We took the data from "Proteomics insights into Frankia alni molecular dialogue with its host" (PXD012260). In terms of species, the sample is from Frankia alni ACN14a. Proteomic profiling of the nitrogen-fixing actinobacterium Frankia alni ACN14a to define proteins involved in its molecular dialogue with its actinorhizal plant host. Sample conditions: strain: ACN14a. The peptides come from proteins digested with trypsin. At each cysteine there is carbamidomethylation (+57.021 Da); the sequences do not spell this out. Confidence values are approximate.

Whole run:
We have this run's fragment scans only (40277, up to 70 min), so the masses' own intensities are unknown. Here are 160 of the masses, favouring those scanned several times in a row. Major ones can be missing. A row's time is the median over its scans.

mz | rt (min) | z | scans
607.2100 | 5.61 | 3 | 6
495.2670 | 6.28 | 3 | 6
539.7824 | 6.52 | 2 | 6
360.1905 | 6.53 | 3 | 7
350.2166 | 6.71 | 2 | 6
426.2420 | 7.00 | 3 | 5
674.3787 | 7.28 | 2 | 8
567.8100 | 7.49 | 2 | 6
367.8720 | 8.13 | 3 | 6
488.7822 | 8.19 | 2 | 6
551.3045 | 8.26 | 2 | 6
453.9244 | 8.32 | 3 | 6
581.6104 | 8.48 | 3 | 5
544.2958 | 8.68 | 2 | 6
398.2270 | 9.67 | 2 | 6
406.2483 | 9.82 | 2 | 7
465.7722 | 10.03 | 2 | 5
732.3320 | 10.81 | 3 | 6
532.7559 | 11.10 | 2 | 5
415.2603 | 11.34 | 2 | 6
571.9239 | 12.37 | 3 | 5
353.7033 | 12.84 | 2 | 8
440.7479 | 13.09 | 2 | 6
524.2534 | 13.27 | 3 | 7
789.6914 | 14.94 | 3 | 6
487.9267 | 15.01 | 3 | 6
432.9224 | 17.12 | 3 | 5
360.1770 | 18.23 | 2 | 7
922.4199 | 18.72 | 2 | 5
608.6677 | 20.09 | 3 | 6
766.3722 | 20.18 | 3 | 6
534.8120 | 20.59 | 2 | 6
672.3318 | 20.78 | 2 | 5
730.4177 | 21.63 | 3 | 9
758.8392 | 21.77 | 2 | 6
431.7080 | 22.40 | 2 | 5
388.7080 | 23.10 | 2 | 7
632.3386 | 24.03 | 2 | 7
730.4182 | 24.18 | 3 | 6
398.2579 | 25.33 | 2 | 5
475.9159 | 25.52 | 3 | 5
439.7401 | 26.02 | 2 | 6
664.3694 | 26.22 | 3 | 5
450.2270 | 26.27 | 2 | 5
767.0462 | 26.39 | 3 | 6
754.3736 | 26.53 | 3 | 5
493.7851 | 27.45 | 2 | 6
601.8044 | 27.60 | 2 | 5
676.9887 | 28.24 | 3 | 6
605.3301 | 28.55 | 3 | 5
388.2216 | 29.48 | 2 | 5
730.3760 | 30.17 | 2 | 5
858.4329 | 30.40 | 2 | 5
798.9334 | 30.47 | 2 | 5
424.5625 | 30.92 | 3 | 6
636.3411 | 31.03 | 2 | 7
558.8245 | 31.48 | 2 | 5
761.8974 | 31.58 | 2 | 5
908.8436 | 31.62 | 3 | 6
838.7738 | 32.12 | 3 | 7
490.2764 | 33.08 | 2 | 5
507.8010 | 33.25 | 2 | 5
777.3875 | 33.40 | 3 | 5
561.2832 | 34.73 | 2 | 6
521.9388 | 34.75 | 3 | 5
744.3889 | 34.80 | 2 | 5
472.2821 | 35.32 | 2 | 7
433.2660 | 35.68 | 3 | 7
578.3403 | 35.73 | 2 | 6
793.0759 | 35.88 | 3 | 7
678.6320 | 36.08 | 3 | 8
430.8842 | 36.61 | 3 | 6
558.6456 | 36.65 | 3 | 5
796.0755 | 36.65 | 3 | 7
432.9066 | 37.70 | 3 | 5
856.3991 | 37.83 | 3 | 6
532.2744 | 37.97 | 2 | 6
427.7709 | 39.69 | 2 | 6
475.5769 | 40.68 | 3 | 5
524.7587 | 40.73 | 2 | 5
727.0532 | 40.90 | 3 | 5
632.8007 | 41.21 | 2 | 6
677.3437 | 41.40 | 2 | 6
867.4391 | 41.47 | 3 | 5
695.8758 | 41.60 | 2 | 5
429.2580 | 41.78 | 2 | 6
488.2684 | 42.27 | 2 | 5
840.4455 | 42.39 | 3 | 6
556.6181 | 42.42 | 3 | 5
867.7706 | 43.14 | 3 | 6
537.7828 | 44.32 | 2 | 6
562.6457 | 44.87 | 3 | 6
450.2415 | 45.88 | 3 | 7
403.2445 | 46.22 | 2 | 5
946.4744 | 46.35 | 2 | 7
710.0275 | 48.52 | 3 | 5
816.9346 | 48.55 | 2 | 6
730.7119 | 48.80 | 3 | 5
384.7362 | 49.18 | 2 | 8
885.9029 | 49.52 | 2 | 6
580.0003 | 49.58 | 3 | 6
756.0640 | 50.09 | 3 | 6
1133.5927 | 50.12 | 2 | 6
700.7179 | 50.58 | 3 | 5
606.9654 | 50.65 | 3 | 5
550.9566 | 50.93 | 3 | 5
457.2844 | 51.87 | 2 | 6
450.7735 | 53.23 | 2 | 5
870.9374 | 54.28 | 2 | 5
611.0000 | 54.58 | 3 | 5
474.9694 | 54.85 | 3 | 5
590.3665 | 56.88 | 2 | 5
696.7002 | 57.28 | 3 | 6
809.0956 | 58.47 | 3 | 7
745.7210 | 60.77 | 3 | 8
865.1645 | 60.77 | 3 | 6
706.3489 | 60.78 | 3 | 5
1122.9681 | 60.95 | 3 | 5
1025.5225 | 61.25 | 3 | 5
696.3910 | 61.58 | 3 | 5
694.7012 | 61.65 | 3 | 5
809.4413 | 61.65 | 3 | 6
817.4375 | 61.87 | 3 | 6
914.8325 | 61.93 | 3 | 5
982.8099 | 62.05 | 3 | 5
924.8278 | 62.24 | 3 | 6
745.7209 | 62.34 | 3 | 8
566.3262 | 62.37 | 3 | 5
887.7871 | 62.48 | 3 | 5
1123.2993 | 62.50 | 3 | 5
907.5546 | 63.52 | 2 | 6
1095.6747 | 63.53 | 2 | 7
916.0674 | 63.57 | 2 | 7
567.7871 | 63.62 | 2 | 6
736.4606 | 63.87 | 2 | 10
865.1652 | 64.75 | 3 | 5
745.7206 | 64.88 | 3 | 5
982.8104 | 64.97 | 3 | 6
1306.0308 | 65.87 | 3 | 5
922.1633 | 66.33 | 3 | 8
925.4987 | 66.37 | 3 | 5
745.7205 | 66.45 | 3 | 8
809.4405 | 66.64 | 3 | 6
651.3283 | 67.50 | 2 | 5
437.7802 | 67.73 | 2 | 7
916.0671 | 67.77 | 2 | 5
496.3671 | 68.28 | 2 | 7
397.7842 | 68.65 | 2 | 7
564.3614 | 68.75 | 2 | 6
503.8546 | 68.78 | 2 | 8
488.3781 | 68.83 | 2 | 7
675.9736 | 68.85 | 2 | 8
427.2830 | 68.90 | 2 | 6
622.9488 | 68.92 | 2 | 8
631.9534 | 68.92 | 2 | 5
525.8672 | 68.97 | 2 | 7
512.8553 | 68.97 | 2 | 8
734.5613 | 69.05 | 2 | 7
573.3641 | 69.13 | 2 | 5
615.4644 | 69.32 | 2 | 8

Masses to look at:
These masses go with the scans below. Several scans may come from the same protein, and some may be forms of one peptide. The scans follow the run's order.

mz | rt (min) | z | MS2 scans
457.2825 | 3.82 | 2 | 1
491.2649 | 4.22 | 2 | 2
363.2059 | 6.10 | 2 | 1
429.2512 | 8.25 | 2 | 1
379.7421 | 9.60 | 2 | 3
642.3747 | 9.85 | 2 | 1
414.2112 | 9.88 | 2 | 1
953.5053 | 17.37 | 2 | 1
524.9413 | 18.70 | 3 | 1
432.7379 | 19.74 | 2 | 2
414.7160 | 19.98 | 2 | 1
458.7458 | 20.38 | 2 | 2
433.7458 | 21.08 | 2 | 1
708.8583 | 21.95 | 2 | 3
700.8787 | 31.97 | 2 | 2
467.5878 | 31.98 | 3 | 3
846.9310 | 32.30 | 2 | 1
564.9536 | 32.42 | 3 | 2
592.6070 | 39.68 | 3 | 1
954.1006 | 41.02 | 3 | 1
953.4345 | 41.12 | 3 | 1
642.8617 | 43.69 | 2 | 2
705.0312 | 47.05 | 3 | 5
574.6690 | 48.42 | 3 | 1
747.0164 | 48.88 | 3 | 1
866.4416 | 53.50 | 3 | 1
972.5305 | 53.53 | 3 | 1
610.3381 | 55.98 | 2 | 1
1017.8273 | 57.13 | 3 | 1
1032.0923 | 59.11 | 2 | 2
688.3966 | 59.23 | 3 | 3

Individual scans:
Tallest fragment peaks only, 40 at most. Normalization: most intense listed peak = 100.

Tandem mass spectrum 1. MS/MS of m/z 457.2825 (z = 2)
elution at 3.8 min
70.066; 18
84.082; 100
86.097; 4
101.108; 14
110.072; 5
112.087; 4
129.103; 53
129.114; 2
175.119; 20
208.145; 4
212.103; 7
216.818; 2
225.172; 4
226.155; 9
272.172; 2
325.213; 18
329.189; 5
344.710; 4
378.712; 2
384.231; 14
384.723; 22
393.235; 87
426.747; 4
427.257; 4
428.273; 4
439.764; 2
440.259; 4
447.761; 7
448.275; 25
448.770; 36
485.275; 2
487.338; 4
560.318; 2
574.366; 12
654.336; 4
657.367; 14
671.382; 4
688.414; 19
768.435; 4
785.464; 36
First choice: KPNSALRK
Confidence: 99%
Other possibilities: none in contention
Assigned peaks: immonium K-NH3 = 84.082, y7(2+) = 393.235, y1-H2O = 129.103, y7 = 785.464, precursor-NH3(2+) = 448.770, precursor-H2O(2+) = 448.275, y7-NH3(2+) = 384.723, y6 = 688.414, immonium P = 70.066, b7(2+) = 384.231, a1 = 101.108, y5 = 574.366, b2 = 226.155, internal-PN = 212.103, y6-NH3 = 671.382, y7-NH3 = 768.435, immonium R-NH3 = 112.087, y4 = 487.338, y6(2+) = 344.710, b2-H2O = 208.145, immonium L/I = 86.097, immonium R = 129.114

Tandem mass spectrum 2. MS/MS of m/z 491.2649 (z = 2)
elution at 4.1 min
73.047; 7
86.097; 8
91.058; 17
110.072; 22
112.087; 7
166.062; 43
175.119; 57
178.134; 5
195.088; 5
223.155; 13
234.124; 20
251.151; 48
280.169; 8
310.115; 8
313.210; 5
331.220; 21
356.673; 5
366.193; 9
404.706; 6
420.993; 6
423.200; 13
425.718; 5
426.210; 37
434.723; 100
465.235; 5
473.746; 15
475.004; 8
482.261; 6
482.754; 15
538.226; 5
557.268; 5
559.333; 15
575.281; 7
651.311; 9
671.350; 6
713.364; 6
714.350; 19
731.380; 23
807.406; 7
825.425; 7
First choice: IHGDVERR
Confidence: 99%
Other possibilities: none in contention
Assigned peaks: y7(2+) = 434.723, y1 = 175.119, b2 = 251.151, y7-NH3(2+) = 426.210, y6 = 731.380, immonium H = 110.072, y2 = 331.220, y6-NH3 = 714.350, y4 = 559.333, precursor-NH3(2+) = 482.754, b4 = 423.200, a2 = 223.155, b6 = 651.311, y6(2+) = 366.193, internal-HGD = 310.115, y4(2+) = 280.169, immonium L/I = 86.097, immonium R-NH3 = 112.087, b7 = 807.406, precursor-H2O(2+) = 482.261, y6-H2O = 713.364, y7-H2O(2+) = 425.718, internal-HG = 195.088, y2-H2O = 313.210

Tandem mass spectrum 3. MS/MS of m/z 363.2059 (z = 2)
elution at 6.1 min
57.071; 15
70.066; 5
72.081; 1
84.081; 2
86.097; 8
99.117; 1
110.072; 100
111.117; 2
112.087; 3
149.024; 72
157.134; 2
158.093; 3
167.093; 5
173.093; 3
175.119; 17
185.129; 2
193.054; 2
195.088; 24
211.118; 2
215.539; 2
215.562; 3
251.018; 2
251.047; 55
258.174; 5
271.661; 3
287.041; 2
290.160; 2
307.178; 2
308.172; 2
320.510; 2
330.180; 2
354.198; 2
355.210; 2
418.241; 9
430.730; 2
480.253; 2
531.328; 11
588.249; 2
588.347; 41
First choice: HGLATAR
Confidence: 99%
Other possibilities: none in contention
Assigned peaks: immonium H = 110.072, y6 = 588.347, b2 = 195.088, y1 = 175.119, y5 = 531.328, y4 = 418.241, immonium L/I = 86.097, a2 = 167.093, internal-AT = 173.093, y1-NH3 = 158.093, immonium R-NH3 = 112.087, internal-LA-CO = 157.134, precursor-H2O(2+) = 354.198, internal-LA = 185.129, b3 = 308.172, b3-H2O = 290.160, y3-NH3 = 330.180, b5 = 480.253

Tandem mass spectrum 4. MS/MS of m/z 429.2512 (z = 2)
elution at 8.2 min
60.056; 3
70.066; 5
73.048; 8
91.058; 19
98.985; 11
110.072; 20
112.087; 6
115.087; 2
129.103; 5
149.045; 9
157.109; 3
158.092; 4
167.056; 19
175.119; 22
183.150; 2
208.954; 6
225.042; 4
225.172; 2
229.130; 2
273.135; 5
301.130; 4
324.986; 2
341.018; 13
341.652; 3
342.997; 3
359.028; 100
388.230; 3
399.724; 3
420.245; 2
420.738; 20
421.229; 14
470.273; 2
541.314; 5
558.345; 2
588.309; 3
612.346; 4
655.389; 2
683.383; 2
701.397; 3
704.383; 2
First choice: RLAEAAAR
Confidence: 99%
Other possibilities: none in contention
Assigned peaks: y1 = 175.119, precursor-NH3(2+) = 420.738, immonium R-NH3 = 112.087, b5 = 541.314, y1-NH3 = 158.092, b6 = 612.346, y1-H2O = 157.109, y6 = 588.309, y4 = 388.230, y7 = 701.397, b7 = 683.383, y2-NH3 = 229.130, a7 = 655.389, b4 = 470.273, precursor-H2O(2+) = 420.245

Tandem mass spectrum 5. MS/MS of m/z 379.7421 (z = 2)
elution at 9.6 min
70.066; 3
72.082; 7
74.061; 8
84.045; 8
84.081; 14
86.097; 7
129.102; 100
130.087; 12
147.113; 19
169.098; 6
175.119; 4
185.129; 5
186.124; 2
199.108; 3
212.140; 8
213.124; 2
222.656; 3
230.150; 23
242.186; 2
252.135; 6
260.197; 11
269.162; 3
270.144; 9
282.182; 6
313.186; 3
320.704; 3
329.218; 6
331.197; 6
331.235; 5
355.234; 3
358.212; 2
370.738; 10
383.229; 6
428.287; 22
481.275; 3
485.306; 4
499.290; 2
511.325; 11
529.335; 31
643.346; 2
First choice: TKTPALK
Confidence: 99%
Other possibilities: none in contention
Assigned peaks: y1-H2O = 129.102, y5 = 529.335, b2 = 230.150, y4 = 428.287, y1 = 147.113, immonium K-NH3 = 84.081, y1-NH3 = 130.087, y5-H2O = 511.325, y2 = 260.197, precursor-H2O(2+) = 370.738, internal-TPA = 270.144, a1 = 74.061, b2-H2O = 212.140, immonium L/I = 86.097, internal-PA = 169.098, internal-TPAL = 383.229, internal-TPA-H2O = 252.135, b3 = 331.197, internal-PAL = 282.182, y6(2+) = 329.218, y3 = 331.235, internal-AL = 185.129, y6-NH3(2+) = 320.704, b5-H2O = 481.275, immonium P = 70.066, b3-H2O = 313.186, internal-TP = 199.108, b2-NH3 = 213.124, y2-H2O = 242.186, b5 = 499.290

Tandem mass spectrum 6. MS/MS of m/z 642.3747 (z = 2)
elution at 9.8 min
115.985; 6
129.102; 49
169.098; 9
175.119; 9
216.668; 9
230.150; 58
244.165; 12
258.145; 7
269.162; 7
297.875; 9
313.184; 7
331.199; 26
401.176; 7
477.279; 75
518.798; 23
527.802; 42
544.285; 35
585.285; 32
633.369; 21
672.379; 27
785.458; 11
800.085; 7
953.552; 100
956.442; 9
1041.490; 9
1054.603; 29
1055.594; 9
Compared with scan 5, this peptide measures about 525.27 Da heavier. The peaks in common include that scan's b2 and b3. Moved by the same mass: that scan's y1 to 672.379 (y6 here), y2 to 785.458 (y7 here), y4 to 953.552 (y9 here), y5 to 1054.603 (y10 here).
First choice: TKTPALKGSPQR
Confidence: 99%
Other possibilities: none in contention
Assigned peaks: y9 = 953.552, y9(2+) = 477.279, b2 = 230.150, y10(2+) = 527.802, y5 = 544.285, y10 = 1054.603, y6 = 672.379, b3 = 331.199, y10-H2O(2+) = 518.798, precursor-H2O(2+) = 633.369, y7 = 785.458, internal-PA = 169.098, y1 = 175.119, b3-H2O = 313.184

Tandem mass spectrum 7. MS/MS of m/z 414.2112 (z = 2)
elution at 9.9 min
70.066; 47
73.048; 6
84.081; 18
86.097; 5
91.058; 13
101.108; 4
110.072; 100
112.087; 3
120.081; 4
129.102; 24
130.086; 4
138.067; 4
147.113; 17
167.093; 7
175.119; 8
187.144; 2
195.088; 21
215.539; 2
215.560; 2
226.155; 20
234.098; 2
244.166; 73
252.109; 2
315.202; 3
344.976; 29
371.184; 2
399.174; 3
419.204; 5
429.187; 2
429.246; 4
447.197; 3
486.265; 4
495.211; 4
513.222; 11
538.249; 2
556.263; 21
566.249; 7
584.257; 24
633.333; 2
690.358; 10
First choice: HGGFGGAPK
Confidence: 99%
Other possibilities: none in contention
Assigned peaks: immonium H = 110.072, y2 = 244.166, immonium P = 70.066, y1-H2O = 129.102, b7 = 584.257, a7 = 556.263, b2 = 195.088, y2-H2O = 226.155, immonium K-NH3 = 84.081, y1 = 147.113, b6 = 513.222, y8 = 690.358, b7-H2O = 566.249, a2 = 167.093, immonium F = 120.081, y1-NH3 = 130.086, y5 = 429.246, immonium K = 101.108, b6-H2O = 495.211, y3 = 315.202, b4 = 399.174, y7 = 633.333, a4 = 371.184, b3 = 252.109, b3-H2O = 234.098

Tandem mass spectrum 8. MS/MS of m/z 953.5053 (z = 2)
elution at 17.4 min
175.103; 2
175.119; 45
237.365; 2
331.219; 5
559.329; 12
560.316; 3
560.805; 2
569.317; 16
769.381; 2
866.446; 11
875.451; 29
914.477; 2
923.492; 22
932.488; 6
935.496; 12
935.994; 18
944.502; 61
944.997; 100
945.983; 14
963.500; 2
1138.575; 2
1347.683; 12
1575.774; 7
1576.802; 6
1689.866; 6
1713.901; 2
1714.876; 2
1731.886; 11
Relative to scan 2, this peptide measures about 924.48 Da heavier. Shared peaks include that scan's y1, y2 and y4. Moved by the same mass: that scan's b4 to 1347.683 (b13 here), b6 to 1575.774 (b15 here), b7 to 1731.886 (b16 here).
First choice: LAQQAAADRIHGDVERR
Confidence: 90%
Other possibilities: none in contention
Assigned peaks: precursor-NH3(2+) = 944.997, precursor-H2O(2+) = 944.502, y1 = 175.119, y9(2+) = 569.317, b13 = 1347.683, y4 = 559.329, b16(2+) = 866.446, b16 = 1731.886, b15 = 1575.774, y14-NH3 = 1576.802, y2 = 331.219, y9-H2O(2+) = 560.316, y9-NH3(2+) = 560.805, b16-NH3 = 1714.876, b8 = 769.381, y8-H2O = 963.500

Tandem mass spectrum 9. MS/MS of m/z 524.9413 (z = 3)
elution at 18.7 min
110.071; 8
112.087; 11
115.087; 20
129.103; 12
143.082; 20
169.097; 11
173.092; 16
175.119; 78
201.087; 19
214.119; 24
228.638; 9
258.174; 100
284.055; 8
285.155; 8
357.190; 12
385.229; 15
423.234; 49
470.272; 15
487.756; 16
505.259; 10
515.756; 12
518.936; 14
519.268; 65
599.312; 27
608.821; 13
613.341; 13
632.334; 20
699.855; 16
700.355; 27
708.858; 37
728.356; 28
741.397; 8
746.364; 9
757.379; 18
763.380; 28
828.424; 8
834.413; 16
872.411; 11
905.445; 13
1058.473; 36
First choice: RAEIEESGADIARR
Confidence: 99%
Other possibilities: none in contention
Assigned peaks: y4(2+) = 258.174, y1 = 175.119, precursor-NH3(3+) = 519.268, y8(2+) = 423.234, y13(2+) = 708.858, b10 = 1058.473, b6 = 728.356, b5 = 599.312, b13(2+) M+1 = 700.355, internal-AE = 201.087, internal-AE-CO = 173.092, y9(2+) = 487.756, b13(2+) = 699.855, y3-NH3 = 385.229, b4 = 470.272, precursor-H2O(3+) = 518.936, y5-NH3 = 613.341, y11(2+) = 608.821, b3 = 357.190, b8 = 872.411, immonium R-NH3 = 112.087, y8-NH3 = 828.424, y7-NH3 = 741.397

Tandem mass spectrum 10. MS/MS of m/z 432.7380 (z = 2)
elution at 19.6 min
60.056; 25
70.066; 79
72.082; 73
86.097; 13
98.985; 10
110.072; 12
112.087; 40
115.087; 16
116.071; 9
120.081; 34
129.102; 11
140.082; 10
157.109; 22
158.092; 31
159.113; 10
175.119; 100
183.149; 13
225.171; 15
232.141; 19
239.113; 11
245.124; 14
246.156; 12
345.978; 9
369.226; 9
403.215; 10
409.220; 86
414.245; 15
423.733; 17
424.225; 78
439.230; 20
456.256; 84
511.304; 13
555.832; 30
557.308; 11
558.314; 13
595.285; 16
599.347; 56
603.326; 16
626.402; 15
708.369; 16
First choice: RLADFSR
Confidence: 98%
Other possibilities: none in contention
Assigned peaks: y1 = 175.119, y3 = 409.220, b4 = 456.256, precursor-NH3(2+) = 424.225, immonium R-NH3 = 112.087, immonium F = 120.081, y1-NH3 = 158.092, y1-H2O = 157.109, b4-NH3 = 439.230, precursor-H2O(2+) = 423.733, y5 = 595.285, y6 = 708.369, b5 = 603.326, y2-NH3 = 245.124, immonium L/I = 86.097

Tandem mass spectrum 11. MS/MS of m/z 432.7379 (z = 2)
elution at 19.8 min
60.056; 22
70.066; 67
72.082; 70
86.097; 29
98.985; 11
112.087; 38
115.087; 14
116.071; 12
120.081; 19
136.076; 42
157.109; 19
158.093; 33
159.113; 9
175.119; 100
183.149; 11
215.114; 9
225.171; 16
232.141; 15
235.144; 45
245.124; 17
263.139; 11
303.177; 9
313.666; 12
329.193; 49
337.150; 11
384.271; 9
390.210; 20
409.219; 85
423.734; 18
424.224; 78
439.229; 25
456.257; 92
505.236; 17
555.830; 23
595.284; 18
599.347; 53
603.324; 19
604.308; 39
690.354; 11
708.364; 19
Same precursor as scan 10 and at about the same time. Recurring here: that scan's b4, b5, y1, y3, y5 and y6.
First choice: RLADFSR
Confidence: 99%
Other possibilities: none in contention
Assigned peaks: y1 = 175.119, b4 = 456.257, y3 = 409.219, precursor-NH3(2+) = 424.224, immonium R-NH3 = 112.087, y1-NH3 = 158.093, immonium L/I = 86.097, b4-NH3 = 439.229, y1-H2O = 157.109, b5 = 603.324, immonium F = 120.081, y6 = 708.364, y5 = 595.284, precursor-H2O(2+) = 423.734, y2-NH3 = 245.124, b6 = 690.354

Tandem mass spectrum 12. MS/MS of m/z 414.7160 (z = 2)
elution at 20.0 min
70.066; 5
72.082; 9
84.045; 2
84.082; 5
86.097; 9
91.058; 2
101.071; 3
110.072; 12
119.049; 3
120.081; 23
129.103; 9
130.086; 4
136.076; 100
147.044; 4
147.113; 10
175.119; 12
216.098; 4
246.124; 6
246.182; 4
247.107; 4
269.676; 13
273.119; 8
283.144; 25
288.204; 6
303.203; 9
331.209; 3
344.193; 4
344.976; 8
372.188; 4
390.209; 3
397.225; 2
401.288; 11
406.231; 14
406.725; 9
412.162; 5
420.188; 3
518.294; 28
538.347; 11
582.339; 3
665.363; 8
First choice: YFSQGVK
Confidence: 99%
Other possibilities: none in contention
Assigned peaks: immonium Y = 136.076, y5 = 518.294, a2 = 283.144, immonium F = 120.081, y1 = 147.113, immonium V = 72.082, y3 = 303.203, y1-H2O = 129.103, y6 = 665.363, internal-SQG = 273.119, immonium K-NH3 = 84.082, internal-SQ = 216.098, y1-NH3 = 130.086, y2 = 246.182, internal-SQGV = 372.188, immonium Q = 101.071, internal-FSQG = 420.188, immonium Q-NH3 = 84.045

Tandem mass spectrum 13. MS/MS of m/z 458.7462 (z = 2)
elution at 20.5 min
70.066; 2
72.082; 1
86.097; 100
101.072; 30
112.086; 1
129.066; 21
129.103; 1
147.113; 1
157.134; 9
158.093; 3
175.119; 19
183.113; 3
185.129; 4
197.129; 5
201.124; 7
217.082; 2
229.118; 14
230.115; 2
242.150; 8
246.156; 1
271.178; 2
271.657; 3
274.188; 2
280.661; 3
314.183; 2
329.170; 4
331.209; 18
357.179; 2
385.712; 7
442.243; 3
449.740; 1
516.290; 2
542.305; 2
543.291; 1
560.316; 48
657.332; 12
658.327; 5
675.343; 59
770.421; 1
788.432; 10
First choice: GALDTQGVR
Confidence: 99%
Other possibilities: none in contention
Assigned peaks: immonium L/I = 86.097, y6 = 675.343, y5 = 560.316, a2 = 101.072, b2 = 129.066, y1 = 175.119, y3 = 331.209, internal-LD = 229.118, y6-H2O = 657.332, y7 = 788.432, internal-AL-CO = 157.134, b3 = 242.150, y7-H2O(2+) = 385.712, internal-LD-CO = 201.124, internal-AL = 185.129, y6-H2O(2+) = 329.170, y5-H2O(2+) = 271.657, y5(2+) = 280.661, y1-NH3 = 158.093, y4-NH3 = 442.243, internal-TQ = 230.115, internal-DT = 217.082, b4 = 357.179, y3-NH3 = 314.183, y5-H2O = 542.305, y2 = 274.188, immonium R-NH3 = 112.086, immonium V = 72.082, precursor-H2O(2+) = 449.740, y5-NH3 = 543.291, y7-H2O = 770.421

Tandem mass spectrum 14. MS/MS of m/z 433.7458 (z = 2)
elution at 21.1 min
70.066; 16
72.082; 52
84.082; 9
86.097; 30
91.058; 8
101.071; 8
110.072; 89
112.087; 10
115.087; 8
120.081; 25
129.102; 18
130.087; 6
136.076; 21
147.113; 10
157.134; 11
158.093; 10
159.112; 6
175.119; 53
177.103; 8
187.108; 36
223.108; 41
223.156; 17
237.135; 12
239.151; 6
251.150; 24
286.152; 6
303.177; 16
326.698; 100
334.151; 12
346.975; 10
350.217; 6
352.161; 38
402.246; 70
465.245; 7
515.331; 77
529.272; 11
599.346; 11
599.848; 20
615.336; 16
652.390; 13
First choice: DVHLVAGR
Confidence: 99%
Other possibilities: none in contention
Assigned peaks: y6(2+) = 326.698, immonium H = 110.072, y5 = 515.331, y4 = 402.246, y1 = 175.119, immonium V = 72.082, b3 = 352.161, a2 = 187.108, immonium L/I = 86.097, internal-HL = 251.150, internal-HL-CO = 223.156, y3 = 303.177, y6 = 652.390, b3-H2O = 334.151, internal-VH = 237.135, y1-NH3 = 158.093, immonium R-NH3 = 112.087, b4 = 465.245, y3-NH3 = 286.152, internal-VHL = 350.217

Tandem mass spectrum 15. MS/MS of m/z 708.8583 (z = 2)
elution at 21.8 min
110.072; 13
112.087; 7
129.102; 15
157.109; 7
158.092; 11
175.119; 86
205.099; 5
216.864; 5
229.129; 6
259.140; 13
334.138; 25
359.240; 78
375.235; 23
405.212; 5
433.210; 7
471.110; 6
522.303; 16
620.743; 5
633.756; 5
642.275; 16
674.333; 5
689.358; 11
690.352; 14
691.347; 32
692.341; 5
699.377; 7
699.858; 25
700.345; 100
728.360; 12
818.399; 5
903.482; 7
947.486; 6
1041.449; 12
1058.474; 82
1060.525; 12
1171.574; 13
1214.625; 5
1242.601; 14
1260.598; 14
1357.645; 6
Relative to scan 9, the neutral mass is about 156.10 Da lighter. The peaks in common include that scan's b6, b10 and y1.
First choice: RAEIEESGADIAR
Confidence: 99%
Other possibilities: none in contention
Assigned peaks: precursor-NH3(2+) = 700.345, y1 = 175.119, b10 = 1058.474, y3 = 359.240, precursor-H2O(2+) = 699.858, y12 = 1260.598, b12 = 1242.601, b6 = 728.360, b10-NH3 = 1041.449, y10 = 1060.525, y1-NH3 = 158.092, y7 = 689.358, y1-H2O = 157.109, immonium R-NH3 = 112.087, y2-NH3 = 229.129, y8 = 818.399

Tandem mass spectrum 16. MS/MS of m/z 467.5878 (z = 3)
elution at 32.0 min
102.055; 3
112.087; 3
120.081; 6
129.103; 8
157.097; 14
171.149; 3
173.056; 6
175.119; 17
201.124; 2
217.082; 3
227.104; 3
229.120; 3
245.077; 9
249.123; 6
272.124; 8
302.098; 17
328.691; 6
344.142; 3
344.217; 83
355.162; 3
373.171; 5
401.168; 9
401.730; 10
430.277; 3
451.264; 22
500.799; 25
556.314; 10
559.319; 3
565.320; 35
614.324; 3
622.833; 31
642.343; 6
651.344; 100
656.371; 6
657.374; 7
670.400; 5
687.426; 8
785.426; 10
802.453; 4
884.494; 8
First choice: VGDEVVDGSVLRR
Confidence: 99%
Other possibilities: none in contention
Assigned peaks: y12(2+) = 651.344, y6(2+) = 344.217, y10(2+) = 565.320, y11(2+) = 622.833, y9(2+) = 500.799, y8(2+) = 451.264, y1 = 175.119, internal-GDE = 302.098, b2 = 157.097, y7(2+) = 401.730, y7-NH3 = 785.426, y10-H2O(2+) = 556.314, internal-DE = 245.077, b4 = 401.168, y8-NH3 = 884.494, a2 = 129.103, y6 = 687.426, b3 = 272.124, internal-GD = 173.056, y12-H2O(2+) = 642.343, y6-NH3 = 670.400, a4 = 373.171, y7 = 802.453, immonium E = 102.055, immonium R-NH3 = 112.087, y11-NH3(2+) = 614.324, internal-DE-CO = 217.082, internal-EV = 229.120, internal-EV-CO = 201.124

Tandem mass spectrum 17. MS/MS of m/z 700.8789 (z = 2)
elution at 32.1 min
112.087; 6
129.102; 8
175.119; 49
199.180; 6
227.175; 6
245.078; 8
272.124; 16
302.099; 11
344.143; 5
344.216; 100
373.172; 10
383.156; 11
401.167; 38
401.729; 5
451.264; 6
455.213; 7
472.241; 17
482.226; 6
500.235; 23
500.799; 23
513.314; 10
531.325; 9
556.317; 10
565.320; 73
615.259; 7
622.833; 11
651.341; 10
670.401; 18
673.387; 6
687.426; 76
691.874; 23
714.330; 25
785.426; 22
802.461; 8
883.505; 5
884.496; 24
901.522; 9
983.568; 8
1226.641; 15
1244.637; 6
Same neutral mass as scan 16, in a different charge state and at about the same time. Recurring here: that scan's y6, y6(2+), y7(2+), y8(2+), y9(2+), y10(2+), y11(2+) and y12(2+).
First choice: VGDEVVDGSVLRR
Confidence: 99%
Other possibilities: none in contention
Assigned peaks: y6(2+) = 344.216, y6 = 687.426, y10(2+) = 565.320, y1 = 175.119, b4 = 401.167, b7 = 714.330, y8-NH3 = 884.496, b5 = 500.235, precursor-H2O(2+) = 691.874, y9(2+) = 500.799, y7-NH3 = 785.426, y6-NH3 = 670.401, a5 = 472.241, b3 = 272.124, b12 = 1226.641, internal-GDE = 302.099, y11(2+) = 622.833, b4-H2O = 383.156, y10-H2O(2+) = 556.317, y12(2+) = 651.341, a4 = 373.172, y8 = 901.522, y9-NH3 = 983.568, a2 = 129.102, internal-DE = 245.078, immonium R-NH3 = 112.087, y8(2+) = 451.264, b5-H2O = 482.226, internal-DEV = 344.143, y7(2+) = 401.729, y8-H2O = 883.505

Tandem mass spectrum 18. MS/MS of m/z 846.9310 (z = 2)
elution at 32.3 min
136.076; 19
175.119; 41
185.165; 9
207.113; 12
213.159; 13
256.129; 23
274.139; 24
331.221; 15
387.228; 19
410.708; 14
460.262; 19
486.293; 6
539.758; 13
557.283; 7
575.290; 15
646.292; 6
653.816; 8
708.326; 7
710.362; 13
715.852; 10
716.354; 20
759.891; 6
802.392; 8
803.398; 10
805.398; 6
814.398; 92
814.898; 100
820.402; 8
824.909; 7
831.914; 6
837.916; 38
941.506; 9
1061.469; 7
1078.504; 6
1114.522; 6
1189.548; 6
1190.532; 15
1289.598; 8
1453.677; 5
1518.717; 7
First choice: SSVLVESTLSDDERR
Confidence: 90%
Other possibilities: none in contention
Assigned peaks: y1 = 175.119, precursor-H2O(2+) = 837.916, b3 = 274.139, b3-H2O = 256.129, b4 = 387.228, y3 = 460.262, y4 = 575.290, y2 = 331.221, y10-NH3 = 1190.532, internal-VL = 213.159, y9(2+) = 539.758, y12(2+) = 710.362, y14(2+) = 803.398, internal-VL-CO = 185.165, y11-NH3 = 1289.598, y11(2+) = 653.816, y4-H2O = 557.283, b14 = 1518.717, y10-H2O = 1189.548, y9 = 1078.504, y13(2+) = 759.891, b5 = 486.293

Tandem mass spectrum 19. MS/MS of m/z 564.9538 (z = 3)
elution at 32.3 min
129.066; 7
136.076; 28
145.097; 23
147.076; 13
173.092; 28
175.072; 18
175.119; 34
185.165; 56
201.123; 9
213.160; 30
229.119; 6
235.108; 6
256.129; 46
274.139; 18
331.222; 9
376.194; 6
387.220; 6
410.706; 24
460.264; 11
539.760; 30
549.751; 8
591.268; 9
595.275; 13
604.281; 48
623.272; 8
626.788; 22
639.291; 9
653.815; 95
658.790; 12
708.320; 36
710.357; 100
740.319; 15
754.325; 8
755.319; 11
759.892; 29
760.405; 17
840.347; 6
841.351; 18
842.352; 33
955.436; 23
The same neutral mass as scan 18, in a different charge state and at about the same time. Shared peaks include scan 18's b4, y1, y2, y3, y9(2+), y11(2+), y12(2+) and y13(2+).
First choice: SSVLVESTLSDDERR
Confidence: 99%
Other possibilities: none in contention
Assigned peaks: y12(2+) = 710.357, y11(2+) = 653.815, internal-VL-CO = 185.165, y10(2+) = 604.281, b3-H2O = 256.129, y1 = 175.119, y9(2+) = 539.760, internal-VL = 213.160, y13(2+) = 759.892, b2 = 175.072, b3 = 274.139, y10-H2O(2+) = 595.275, a2 = 147.076, y3 = 460.264, y2 = 331.222, internal-LS = 201.123, b4 = 387.220, internal-VE = 229.119

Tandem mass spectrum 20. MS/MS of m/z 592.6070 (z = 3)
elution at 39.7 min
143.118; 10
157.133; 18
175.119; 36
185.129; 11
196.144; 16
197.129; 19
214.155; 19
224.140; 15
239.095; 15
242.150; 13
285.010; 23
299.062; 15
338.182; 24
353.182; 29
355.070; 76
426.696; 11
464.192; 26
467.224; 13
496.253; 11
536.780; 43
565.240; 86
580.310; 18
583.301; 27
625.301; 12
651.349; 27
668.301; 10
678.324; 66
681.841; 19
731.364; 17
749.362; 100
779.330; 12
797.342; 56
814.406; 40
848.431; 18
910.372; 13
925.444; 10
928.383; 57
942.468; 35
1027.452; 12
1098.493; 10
First choice: TGDGHSLEMVALTCER
Confidence: 99%
Other possibilities: none in contention
Assigned peaks: y6 = 749.362, y4 = 565.240, y5 = 678.324, b9 = 928.383, b8 = 797.342, y1 = 175.119, y3 = 464.192, internal-AL-CO = 157.133, y7 = 848.431, b9-H2O = 910.372, b10 = 1027.452, b8-H2O = 779.330, internal-AL = 185.129, b11 = 1098.493, b7 = 668.301
Looks chimeric with: QLQYALEYR/2 at m/z 592.31, with b2 = 242.150, y2 = 338.182, y3 = 467.224, y4 = 580.310, y5 = 651.349, y6 = 814.406, y7 = 942.468

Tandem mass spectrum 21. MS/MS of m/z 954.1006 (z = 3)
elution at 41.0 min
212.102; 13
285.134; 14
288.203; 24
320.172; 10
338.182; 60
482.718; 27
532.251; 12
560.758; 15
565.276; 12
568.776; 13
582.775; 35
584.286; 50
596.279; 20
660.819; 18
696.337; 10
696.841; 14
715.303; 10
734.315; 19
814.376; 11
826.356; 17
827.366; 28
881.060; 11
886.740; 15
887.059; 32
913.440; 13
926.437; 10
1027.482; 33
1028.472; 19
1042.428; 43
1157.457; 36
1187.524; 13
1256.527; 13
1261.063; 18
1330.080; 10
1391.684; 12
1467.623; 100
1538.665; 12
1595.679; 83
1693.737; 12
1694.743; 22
First choice: TVHFDDVVNHVGAPNVDSECTGTTMR at M+2
Confidence: 99%
Other possibilities: none in contention
Assigned peaks: y13 = 1467.623, y15 = 1595.679, b3 = 338.182, y9 = 1042.428, y10 = 1157.457, b10(2+) = 582.775, b9 = 1027.482, y7 M+1 = 827.366, y16 = 1694.743, y13(2+) = 734.315, b12(2+) = 660.819, y23(2+) = 1261.063, y7 = 826.356, internal-HF = 285.134, b13(2+) M+1 = 696.841, internal-PN = 212.102, b8 = 913.440, y22(2+) = 1187.524, y11 = 1256.527, y14 = 1538.665, b13 = 1391.684, y5 = 565.276, b7 = 814.376, b3-H2O = 320.172, b6 = 715.303, b13(2+) = 696.337

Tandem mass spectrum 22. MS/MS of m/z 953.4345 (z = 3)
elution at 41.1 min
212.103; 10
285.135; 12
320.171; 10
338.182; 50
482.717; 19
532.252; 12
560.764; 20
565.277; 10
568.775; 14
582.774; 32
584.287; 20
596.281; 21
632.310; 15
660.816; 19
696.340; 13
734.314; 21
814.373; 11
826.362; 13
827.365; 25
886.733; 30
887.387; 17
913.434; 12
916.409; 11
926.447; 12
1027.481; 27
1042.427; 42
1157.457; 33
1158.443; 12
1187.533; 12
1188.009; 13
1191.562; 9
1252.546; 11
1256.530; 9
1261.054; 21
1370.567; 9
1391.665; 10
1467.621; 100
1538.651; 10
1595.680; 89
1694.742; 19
First choice: TVHFDDVVNHVGAPNVDSECTGTTMR
Confidence: 99%
Other possibilities: none in contention
Assigned peaks: y13 = 1467.621, y15 = 1595.680, b3 = 338.182, y9 = 1042.427, y10 = 1157.457, b10(2+) = 582.774, y24(3+) = 886.733, b9 = 1027.481, y13(2+) = 734.314, y23(2+) = 1261.054, y16 = 1694.742, b12(2+) = 660.816, b11(2+) = 632.310, y7 = 826.362, b13(2+) = 696.340, internal-HF = 285.135, y22(2+) = 1187.533, b8 = 913.434, b7 = 814.373, y23-NH3(2+) = 1252.546, y17(2+) = 916.409, b3-H2O = 320.171, y5 = 565.277, b13 = 1391.665, y14 = 1538.651, internal-PN = 212.103, y12 = 1370.567, y11 = 1256.530

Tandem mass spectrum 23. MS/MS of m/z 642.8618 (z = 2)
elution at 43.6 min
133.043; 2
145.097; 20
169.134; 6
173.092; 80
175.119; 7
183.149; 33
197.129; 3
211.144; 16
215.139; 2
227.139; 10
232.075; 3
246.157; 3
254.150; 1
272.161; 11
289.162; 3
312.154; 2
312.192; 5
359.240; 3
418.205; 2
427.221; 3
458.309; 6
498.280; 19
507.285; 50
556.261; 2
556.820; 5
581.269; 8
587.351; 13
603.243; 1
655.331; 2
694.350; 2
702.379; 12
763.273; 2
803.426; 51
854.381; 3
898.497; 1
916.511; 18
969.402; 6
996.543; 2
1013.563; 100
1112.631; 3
First choice: TAVPLTDEVIAR
Confidence: 99%
Other possibilities: none in contention
Assigned peaks: y9 = 1013.563, b2 = 173.092, y7 = 803.426, y9(2+) = 507.285, internal-PL-CO = 183.149, a2 = 145.097, y9-H2O(2+) = 498.280, y8 = 916.511, internal-PL = 211.144, y5 = 587.351, y6 = 702.379, b3 = 272.161, y1 = 175.119, internal-VP-CO = 169.134, y4 = 458.309, internal-PLT = 312.192, y10(2+) = 556.820, y2 = 246.157, internal-VP = 197.129, internal-PLTD = 427.221, y10 = 1112.631, y3 = 359.240, internal-PLTDE = 556.261, internal-PLTDEV = 655.331, y9-NH3 = 996.543, internal-LT = 215.139, b3-H2O = 254.150, y8-H2O = 898.497

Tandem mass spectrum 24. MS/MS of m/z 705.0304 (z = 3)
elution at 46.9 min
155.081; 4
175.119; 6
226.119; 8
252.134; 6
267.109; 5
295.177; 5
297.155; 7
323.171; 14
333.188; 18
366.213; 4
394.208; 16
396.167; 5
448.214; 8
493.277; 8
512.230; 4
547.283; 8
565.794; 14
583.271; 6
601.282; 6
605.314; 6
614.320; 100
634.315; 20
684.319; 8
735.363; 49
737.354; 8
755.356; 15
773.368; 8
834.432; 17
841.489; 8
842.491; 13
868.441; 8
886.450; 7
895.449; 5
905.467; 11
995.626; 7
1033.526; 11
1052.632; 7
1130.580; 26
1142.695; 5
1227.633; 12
First choice: ATLDEATAIPPGAAVTSVDASR
Confidence: 99%
Other possibilities: none in contention
Assigned peaks: y13(2+) = 614.320, y7 = 735.363, y12 = 1130.580, y6 = 634.315, y3 = 333.188, y8 = 834.432, internal-PPGAA = 394.208, b8-H2O = 755.356, y12(2+) = 565.794, internal-PPGA = 323.171, y13 = 1227.633, y9 = 905.467, y11 = 1033.526, b9-H2O = 868.441, internal-PGA = 226.119, b8 = 773.368, y5 = 547.283, b7-H2O = 684.319, y4 = 448.214, internal-PPGAAV = 493.277, b9 = 886.450, internal-PGAA = 297.155, internal-PPG = 252.134, y1 = 175.119, b6 = 601.282, y13-H2O(2+) = 605.314, b6-H2O = 583.271, b2-H2O = 155.081, b5-H2O = 512.230

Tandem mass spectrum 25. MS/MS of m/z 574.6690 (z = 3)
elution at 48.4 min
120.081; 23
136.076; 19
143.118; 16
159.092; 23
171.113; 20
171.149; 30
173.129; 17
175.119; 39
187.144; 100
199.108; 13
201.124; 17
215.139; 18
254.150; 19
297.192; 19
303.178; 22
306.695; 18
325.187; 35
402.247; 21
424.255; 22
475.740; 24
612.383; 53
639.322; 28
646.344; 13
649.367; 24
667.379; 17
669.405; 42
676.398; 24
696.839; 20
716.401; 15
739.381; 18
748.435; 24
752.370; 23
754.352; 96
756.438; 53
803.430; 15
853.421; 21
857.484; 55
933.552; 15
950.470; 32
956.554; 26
First choice: LGTAPGAVVVTSGPLVAGR
Confidence: 99%
Other possibilities: none in contention
Assigned peaks: y9 = 857.484, y8 = 756.438, y6 = 612.383, y7 = 669.405, y1 = 175.119, b4-H2O = 325.187, y10 = 956.554, b8-H2O = 649.367, b9-H2O = 748.435, y3 = 303.178, internal-PGAVV = 424.255, y4 = 402.247, b2 = 171.113, b3-H2O = 254.150, y6(2+) = 306.695, internal-VT-CO = 173.129, internal-VT = 201.124, b8 = 667.379, a2 = 143.118

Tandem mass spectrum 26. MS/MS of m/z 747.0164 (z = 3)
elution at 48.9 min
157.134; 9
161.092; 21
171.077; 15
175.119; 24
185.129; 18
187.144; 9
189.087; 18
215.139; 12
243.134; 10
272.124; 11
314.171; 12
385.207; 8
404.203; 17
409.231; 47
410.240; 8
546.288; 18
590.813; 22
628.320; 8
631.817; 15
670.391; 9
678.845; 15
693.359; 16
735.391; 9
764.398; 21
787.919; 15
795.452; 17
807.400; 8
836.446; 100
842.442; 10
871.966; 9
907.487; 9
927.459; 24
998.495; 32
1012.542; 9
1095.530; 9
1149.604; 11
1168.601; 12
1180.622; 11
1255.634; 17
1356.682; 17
First choice: TSTSDDYLTSGIAYAFHPHR
Confidence: 99%
Other possibilities: none in contention
Assigned peaks: y3 = 409.231, y8 = 998.495, y1 = 175.119, y7 = 927.459, y6 = 764.398, a2 = 161.092, internal-IA = 185.129, b2 = 189.087, y4 = 546.288, y11 = 1255.634, y12 = 1356.682, y5 = 693.359, b2-H2O = 171.077, y12(2+) = 678.845, y10 = 1168.601, internal-LT = 215.139, b3-H2O = 272.124, internal-IA-CO = 157.134, y13(2+) = 735.391, internal-LT-CO = 187.144, y11(2+) = 628.320

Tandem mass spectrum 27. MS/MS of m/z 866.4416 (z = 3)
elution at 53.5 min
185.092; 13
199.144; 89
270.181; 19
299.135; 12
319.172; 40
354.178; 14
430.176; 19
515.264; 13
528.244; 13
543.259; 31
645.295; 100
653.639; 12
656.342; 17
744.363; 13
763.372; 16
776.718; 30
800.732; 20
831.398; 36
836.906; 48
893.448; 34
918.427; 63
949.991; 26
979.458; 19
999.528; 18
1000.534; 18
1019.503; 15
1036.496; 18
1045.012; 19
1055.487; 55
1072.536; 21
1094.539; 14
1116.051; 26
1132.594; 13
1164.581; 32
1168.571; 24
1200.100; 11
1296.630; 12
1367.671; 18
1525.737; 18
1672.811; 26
First choice: VVAPSGGMLIFSAAQLHSSVPNDSGR
Confidence: 99%
Other possibilities: none in contention
Assigned peaks: y6 = 645.295, b2 = 199.144, y9 = 918.427, y10 = 1055.487, y16(2+) = 836.906, y3 = 319.172, y8 = 831.398, y17(2+) = 893.448, y23(2+) = 1164.581, internal-PSGGML = 543.259, y23(3+) = 776.718, y18(2+) = 949.991, y22(2+) = 1116.051, y16 = 1672.811, y11 = 1168.571, y21(2+) = 1072.536, internal-PSGGM = 430.176, b3 = 270.181, y15 = 1525.737, y13 = 1367.671, y15(2+) = 763.372, internal-PS = 185.092, y7 = 744.363, y10(2+) = 528.244, y12 = 1296.630, internal-PSGG = 299.135, y24(2+) = 1200.100

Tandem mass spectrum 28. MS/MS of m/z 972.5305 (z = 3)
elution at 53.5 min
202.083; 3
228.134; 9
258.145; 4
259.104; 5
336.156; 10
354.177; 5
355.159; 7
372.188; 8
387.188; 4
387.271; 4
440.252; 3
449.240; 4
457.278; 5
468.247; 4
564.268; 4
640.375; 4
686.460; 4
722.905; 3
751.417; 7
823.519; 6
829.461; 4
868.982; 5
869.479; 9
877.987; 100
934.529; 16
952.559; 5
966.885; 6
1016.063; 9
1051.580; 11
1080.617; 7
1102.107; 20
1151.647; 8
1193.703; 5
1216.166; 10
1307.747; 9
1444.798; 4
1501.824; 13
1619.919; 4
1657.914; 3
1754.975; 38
First choice: LNSGIEVTAYIPGVGHNLQEHSIVLVR
Confidence: 99%
Other possibilities: none in contention
Assigned peaks: y16(2+) = 877.987, y16 = 1754.975, y20(2+) = 1102.107, y17(2+) = 934.529, y13 = 1501.824, y19(2+) = 1051.580, y22(2+) = 1216.166, internal-TAY = 336.156, y16-NH3(2+) = 869.479, y18(2+) = 1016.063, b2 = 228.134, y11 = 1307.747, b4 = 372.188, y21(2+) = 1151.647, y9 = 1080.617, b4-NH3 = 355.159, y13(2+) = 751.417, y7 = 823.519, y10 = 1193.703, y16-H2O(2+) = 868.982, b4-H2O = 354.177, y8 = 952.559, internal-NSG = 259.104, internal-SGI = 258.145, y15(2+) = 829.461, y3 = 387.271, y6 = 686.460, internal-SGIE = 387.188, y12 = 1444.798, internal-TAYI = 449.240, b5-NH3 = 468.247, y15 = 1657.914, y12(2+) = 722.905, internal-NS = 202.083

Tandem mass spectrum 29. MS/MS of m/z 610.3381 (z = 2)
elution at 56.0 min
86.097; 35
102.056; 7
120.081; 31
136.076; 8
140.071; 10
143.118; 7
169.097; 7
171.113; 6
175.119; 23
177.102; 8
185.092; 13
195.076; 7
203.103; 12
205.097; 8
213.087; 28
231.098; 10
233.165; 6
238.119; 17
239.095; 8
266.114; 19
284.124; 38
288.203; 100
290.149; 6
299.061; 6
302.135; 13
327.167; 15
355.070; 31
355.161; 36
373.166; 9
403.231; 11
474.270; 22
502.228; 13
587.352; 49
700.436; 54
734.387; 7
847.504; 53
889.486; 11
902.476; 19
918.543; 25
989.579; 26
First choice: ETAAFLLADLR
Confidence: 99%
Other possibilities: none in contention
Assigned peaks: y2 = 288.203, y6 = 700.436, y7 = 847.504, y5 = 587.352, b3-H2O = 284.124, b4-H2O = 355.161, immonium L/I = 86.097, immonium F = 120.081, b2-H2O = 213.087, y9 = 989.579, y8 = 918.543, y1 = 175.119, y4 = 474.270, b3 = 302.135, b5-H2O = 502.228, a2 = 203.103, y3 = 403.231, b2 = 231.098, a1 = 102.056, internal-AAF = 290.149

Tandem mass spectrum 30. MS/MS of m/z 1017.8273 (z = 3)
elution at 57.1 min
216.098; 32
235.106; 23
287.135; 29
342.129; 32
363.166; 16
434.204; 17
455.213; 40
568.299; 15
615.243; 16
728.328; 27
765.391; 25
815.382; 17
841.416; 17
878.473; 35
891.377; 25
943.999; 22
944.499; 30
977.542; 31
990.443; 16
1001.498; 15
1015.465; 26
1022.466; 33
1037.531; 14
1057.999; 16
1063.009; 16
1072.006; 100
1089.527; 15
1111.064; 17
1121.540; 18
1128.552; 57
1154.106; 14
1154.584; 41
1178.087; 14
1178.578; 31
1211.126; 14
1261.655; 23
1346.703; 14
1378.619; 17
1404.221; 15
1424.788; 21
First choice: IPEDICLSYDTAPPREDAVLVFSQASSA
Confidence: 90%
Other possibilities: none in contention
Assigned peaks: b19(2+) = 1072.006, b20(2+) = 1128.552, b4 = 455.213, b18(2+) = 1022.466, internal-PED = 342.129, b21(2+) M+1 = 1178.578, internal-SQA = 287.135, b6 = 728.328, b12 = 1378.619, b7 = 841.416, internal-FSQA = 434.204, b19-H2O(2+) = 1063.009, internal-PEDIC = 615.243, internal-FSQ = 363.166, b5 = 568.299, b21(2+) = 1178.087

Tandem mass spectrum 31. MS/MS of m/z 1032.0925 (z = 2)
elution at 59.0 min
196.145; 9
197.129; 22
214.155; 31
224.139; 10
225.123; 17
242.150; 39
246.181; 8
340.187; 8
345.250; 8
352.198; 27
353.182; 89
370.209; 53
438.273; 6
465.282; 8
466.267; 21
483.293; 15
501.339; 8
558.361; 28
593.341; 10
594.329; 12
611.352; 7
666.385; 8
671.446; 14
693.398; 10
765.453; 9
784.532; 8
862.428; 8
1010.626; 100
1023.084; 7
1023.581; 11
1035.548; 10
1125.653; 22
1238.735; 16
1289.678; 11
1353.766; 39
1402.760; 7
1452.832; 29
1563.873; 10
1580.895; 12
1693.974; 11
First choice: QIQLQVDLDPELLGGVVVK
Confidence: 99%
Other possibilities: none in contention
Assigned peaks: y10 = 1010.626, b3-NH3 = 353.182, b3 = 370.209, y13 = 1353.766, b2 = 242.150, a2 = 214.155, y14 = 1452.832, y6 = 558.361, b3-H2O = 352.198, y11 = 1125.653, b4-NH3 = 466.267, b2-NH3 = 225.123, y12 = 1238.735, b4 = 483.293, y7 = 671.446, y15 = 1580.895, b5-NH3 = 594.329, precursor-NH3(2+) = 1023.581, y16 = 1693.974, b2-H2O = 224.139, y15-NH3 = 1563.873, b5-H2O = 593.341, b6-NH3 = 693.398, b9-H2O = 1035.548, y8 = 784.532, b4-H2O = 465.282, y3 = 345.250, internal-PEL = 340.187, y5 = 501.339, y2 = 246.181, b5 = 611.352, precursor-H2O(2+) = 1023.084

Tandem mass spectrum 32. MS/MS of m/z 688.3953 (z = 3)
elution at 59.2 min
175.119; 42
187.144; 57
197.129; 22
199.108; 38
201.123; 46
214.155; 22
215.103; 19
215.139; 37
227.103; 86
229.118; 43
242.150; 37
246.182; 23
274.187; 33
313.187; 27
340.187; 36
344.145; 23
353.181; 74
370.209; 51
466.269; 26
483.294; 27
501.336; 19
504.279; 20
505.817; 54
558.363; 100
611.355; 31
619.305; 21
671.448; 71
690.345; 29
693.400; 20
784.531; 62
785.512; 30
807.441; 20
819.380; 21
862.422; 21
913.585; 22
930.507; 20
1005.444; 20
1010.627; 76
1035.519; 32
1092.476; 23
Same neutral mass as scan 31, at another charge and at about the same time. Shared peaks include that scan's b4, b5, y2, y5, y6, y7, y8 and y10.
First choice: QIQLQVDLDPELLGGVVVK
Confidence: 99%
Other possibilities: none in contention
Assigned peaks: y6 = 558.363, internal-PE = 227.103, y10 = 1010.627, b3-NH3 = 353.181, y7 = 671.448, y8 = 784.531, y10(2+) = 505.817, b3 = 370.209, internal-DL-CO = 201.123, internal-DL = 229.118, internal-PE-CO = 199.108, b2 = 242.150, internal-PEL = 340.187, b5 = 611.355, internal-GGVV = 313.187, b4 = 483.294, b4-NH3 = 466.269, y2 = 246.182, internal-DLD = 344.145, a2 = 214.155, b7-H2O = 807.441, b6-NH3 = 693.400, y5 = 501.336, internal-VD = 215.103

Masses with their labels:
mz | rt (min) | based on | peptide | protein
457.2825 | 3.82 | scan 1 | KPNSALRK | rpsL
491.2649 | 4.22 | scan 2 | IHGDVERR | atpH
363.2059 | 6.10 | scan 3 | HGLATAR | atpH
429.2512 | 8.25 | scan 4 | RLAEAAAR | Spermatogenesis-associated protein 20-like TRX domain-containing protein (Q0RCJ3)
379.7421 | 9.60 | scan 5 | TKTPALK | rpsL
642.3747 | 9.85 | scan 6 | TKTPALKGSPQR | rpsL
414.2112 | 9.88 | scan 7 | HGGFGGAPK | Spermatogenesis-associated protein 20-like TRX domain-containing protein (Q0RCJ3)
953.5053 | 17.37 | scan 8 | LAQQAAADRIHGDVERR | atpH
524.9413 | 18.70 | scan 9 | RAEIEESGADIARR | Spermatogenesis-associated protein 20-like TRX domain-containing protein (Q0RCJ3)
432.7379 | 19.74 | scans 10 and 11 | RLADFSR | atpH
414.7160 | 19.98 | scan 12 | YFSQGVK | Phytanoyl-CoA dioxygenase family protein (Q0RCF8)
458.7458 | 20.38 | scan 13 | GALDTQGVR | rpsL
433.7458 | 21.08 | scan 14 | DVHLVAGR | Spermatogenesis-associated protein 20-like TRX domain-containing protein (Q0RCJ3)
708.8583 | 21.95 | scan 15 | RAEIEESGADIAR | Spermatogenesis-associated protein 20-like TRX domain-containing protein (Q0RCJ3)
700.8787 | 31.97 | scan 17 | VGDEVVDGSVLRR | atpH
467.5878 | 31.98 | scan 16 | VGDEVVDGSVLRR | atpH
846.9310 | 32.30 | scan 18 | SSVLVESTLSDDERR | Phytanoyl-CoA dioxygenase family protein (Q0RCF8)
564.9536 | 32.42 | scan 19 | SSVLVESTLSDDERR | Phytanoyl-CoA dioxygenase family protein (Q0RCF8)
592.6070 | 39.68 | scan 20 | TGDGHSLEMVALTCER | Spermatogenesis-associated protein 20-like TRX domain-containing protein (Q0RCJ3)
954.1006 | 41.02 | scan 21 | TVHFDDVVNHVGAPNVDSECTGTTMR at M+2 | Phytanoyl-CoA dioxygenase family protein (Q0RCF8)
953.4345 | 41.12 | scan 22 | TVHFDDVVNHVGAPNVDSECTGTTMR | Phytanoyl-CoA dioxygenase family protein (Q0RCF8)
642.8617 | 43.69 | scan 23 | TAVPLTDEVIAR | atpH
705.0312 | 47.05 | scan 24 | ATLDEATAIPPGAAVTSVDASR | atpH
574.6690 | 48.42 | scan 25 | LGTAPGAVVVTSGPLVAGR | Spermatogenesis-associated protein 20-like TRX domain-containing protein (Q0RCJ3)
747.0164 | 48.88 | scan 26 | TSTSDDYLTSGIAYAFHPHR | Phytanoyl-CoA dioxygenase family protein (Q0RCF8)
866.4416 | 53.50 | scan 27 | VVAPSGGMLIFSAAQLHSSVPNDSGR | Phytanoyl-CoA dioxygenase family protein (Q0RCF8)
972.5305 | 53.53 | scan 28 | LNSGIEVTAYIPGVGHNLQEHSIVLVR | rpsL
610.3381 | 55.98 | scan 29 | ETAAFLLADLR | Spermatogenesis-associated protein 20-like TRX domain-containing protein (Q0RCJ3)
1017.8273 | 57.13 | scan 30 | IPEDICLSYDTAPPREDAVLVFSQASSA | Phytanoyl-CoA dioxygenase family protein (Q0RCF8)
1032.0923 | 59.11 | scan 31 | QIQLQVDLDPELLGGVVVK | atpH
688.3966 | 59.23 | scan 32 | QIQLQVDLDPELLGGVVVK | atpH

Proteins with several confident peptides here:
- Scans 1, 5, 6, 13 and 28: 5 peptides of Small ribosomal subunit protein uS12 (rpsL, Q0RRS6). These scans cover residues 19-30, 44-51, 57-83 and 100-108 of its 124 residues.
- Scans 2, 3, 8, 10, 11, 16, 17, 23, 24, 31 and 32: 8 peptides of ATP synthase subunit delta (atpH, Q0RDB1). These scans cover residues 7-35, 176-198, 213-224 and 236-267 of its 277 residues.
- Scans 4, 7, 9, 14, 15, 20, 25 and 29: 8 peptides of Spermatogenesis-associated protein 20-like TRX domain-containing protein (FRAAL6208, Q0RCJ3). These scans cover residues 149-169, 207-215, 232-247, 307-317, 459-466 and 625-643 of its 676 residues.
- Scans 12, 18, 19, 21, 22, 26, 27 and 30: 6 peptides of Phytanoyl-CoA dioxygenase family protein (FRAAL6244, Q0RCF8). These scans cover residues 2-16, 109-128, 160-166, 211-236, 245-270 and 281-308 of its 308 residues.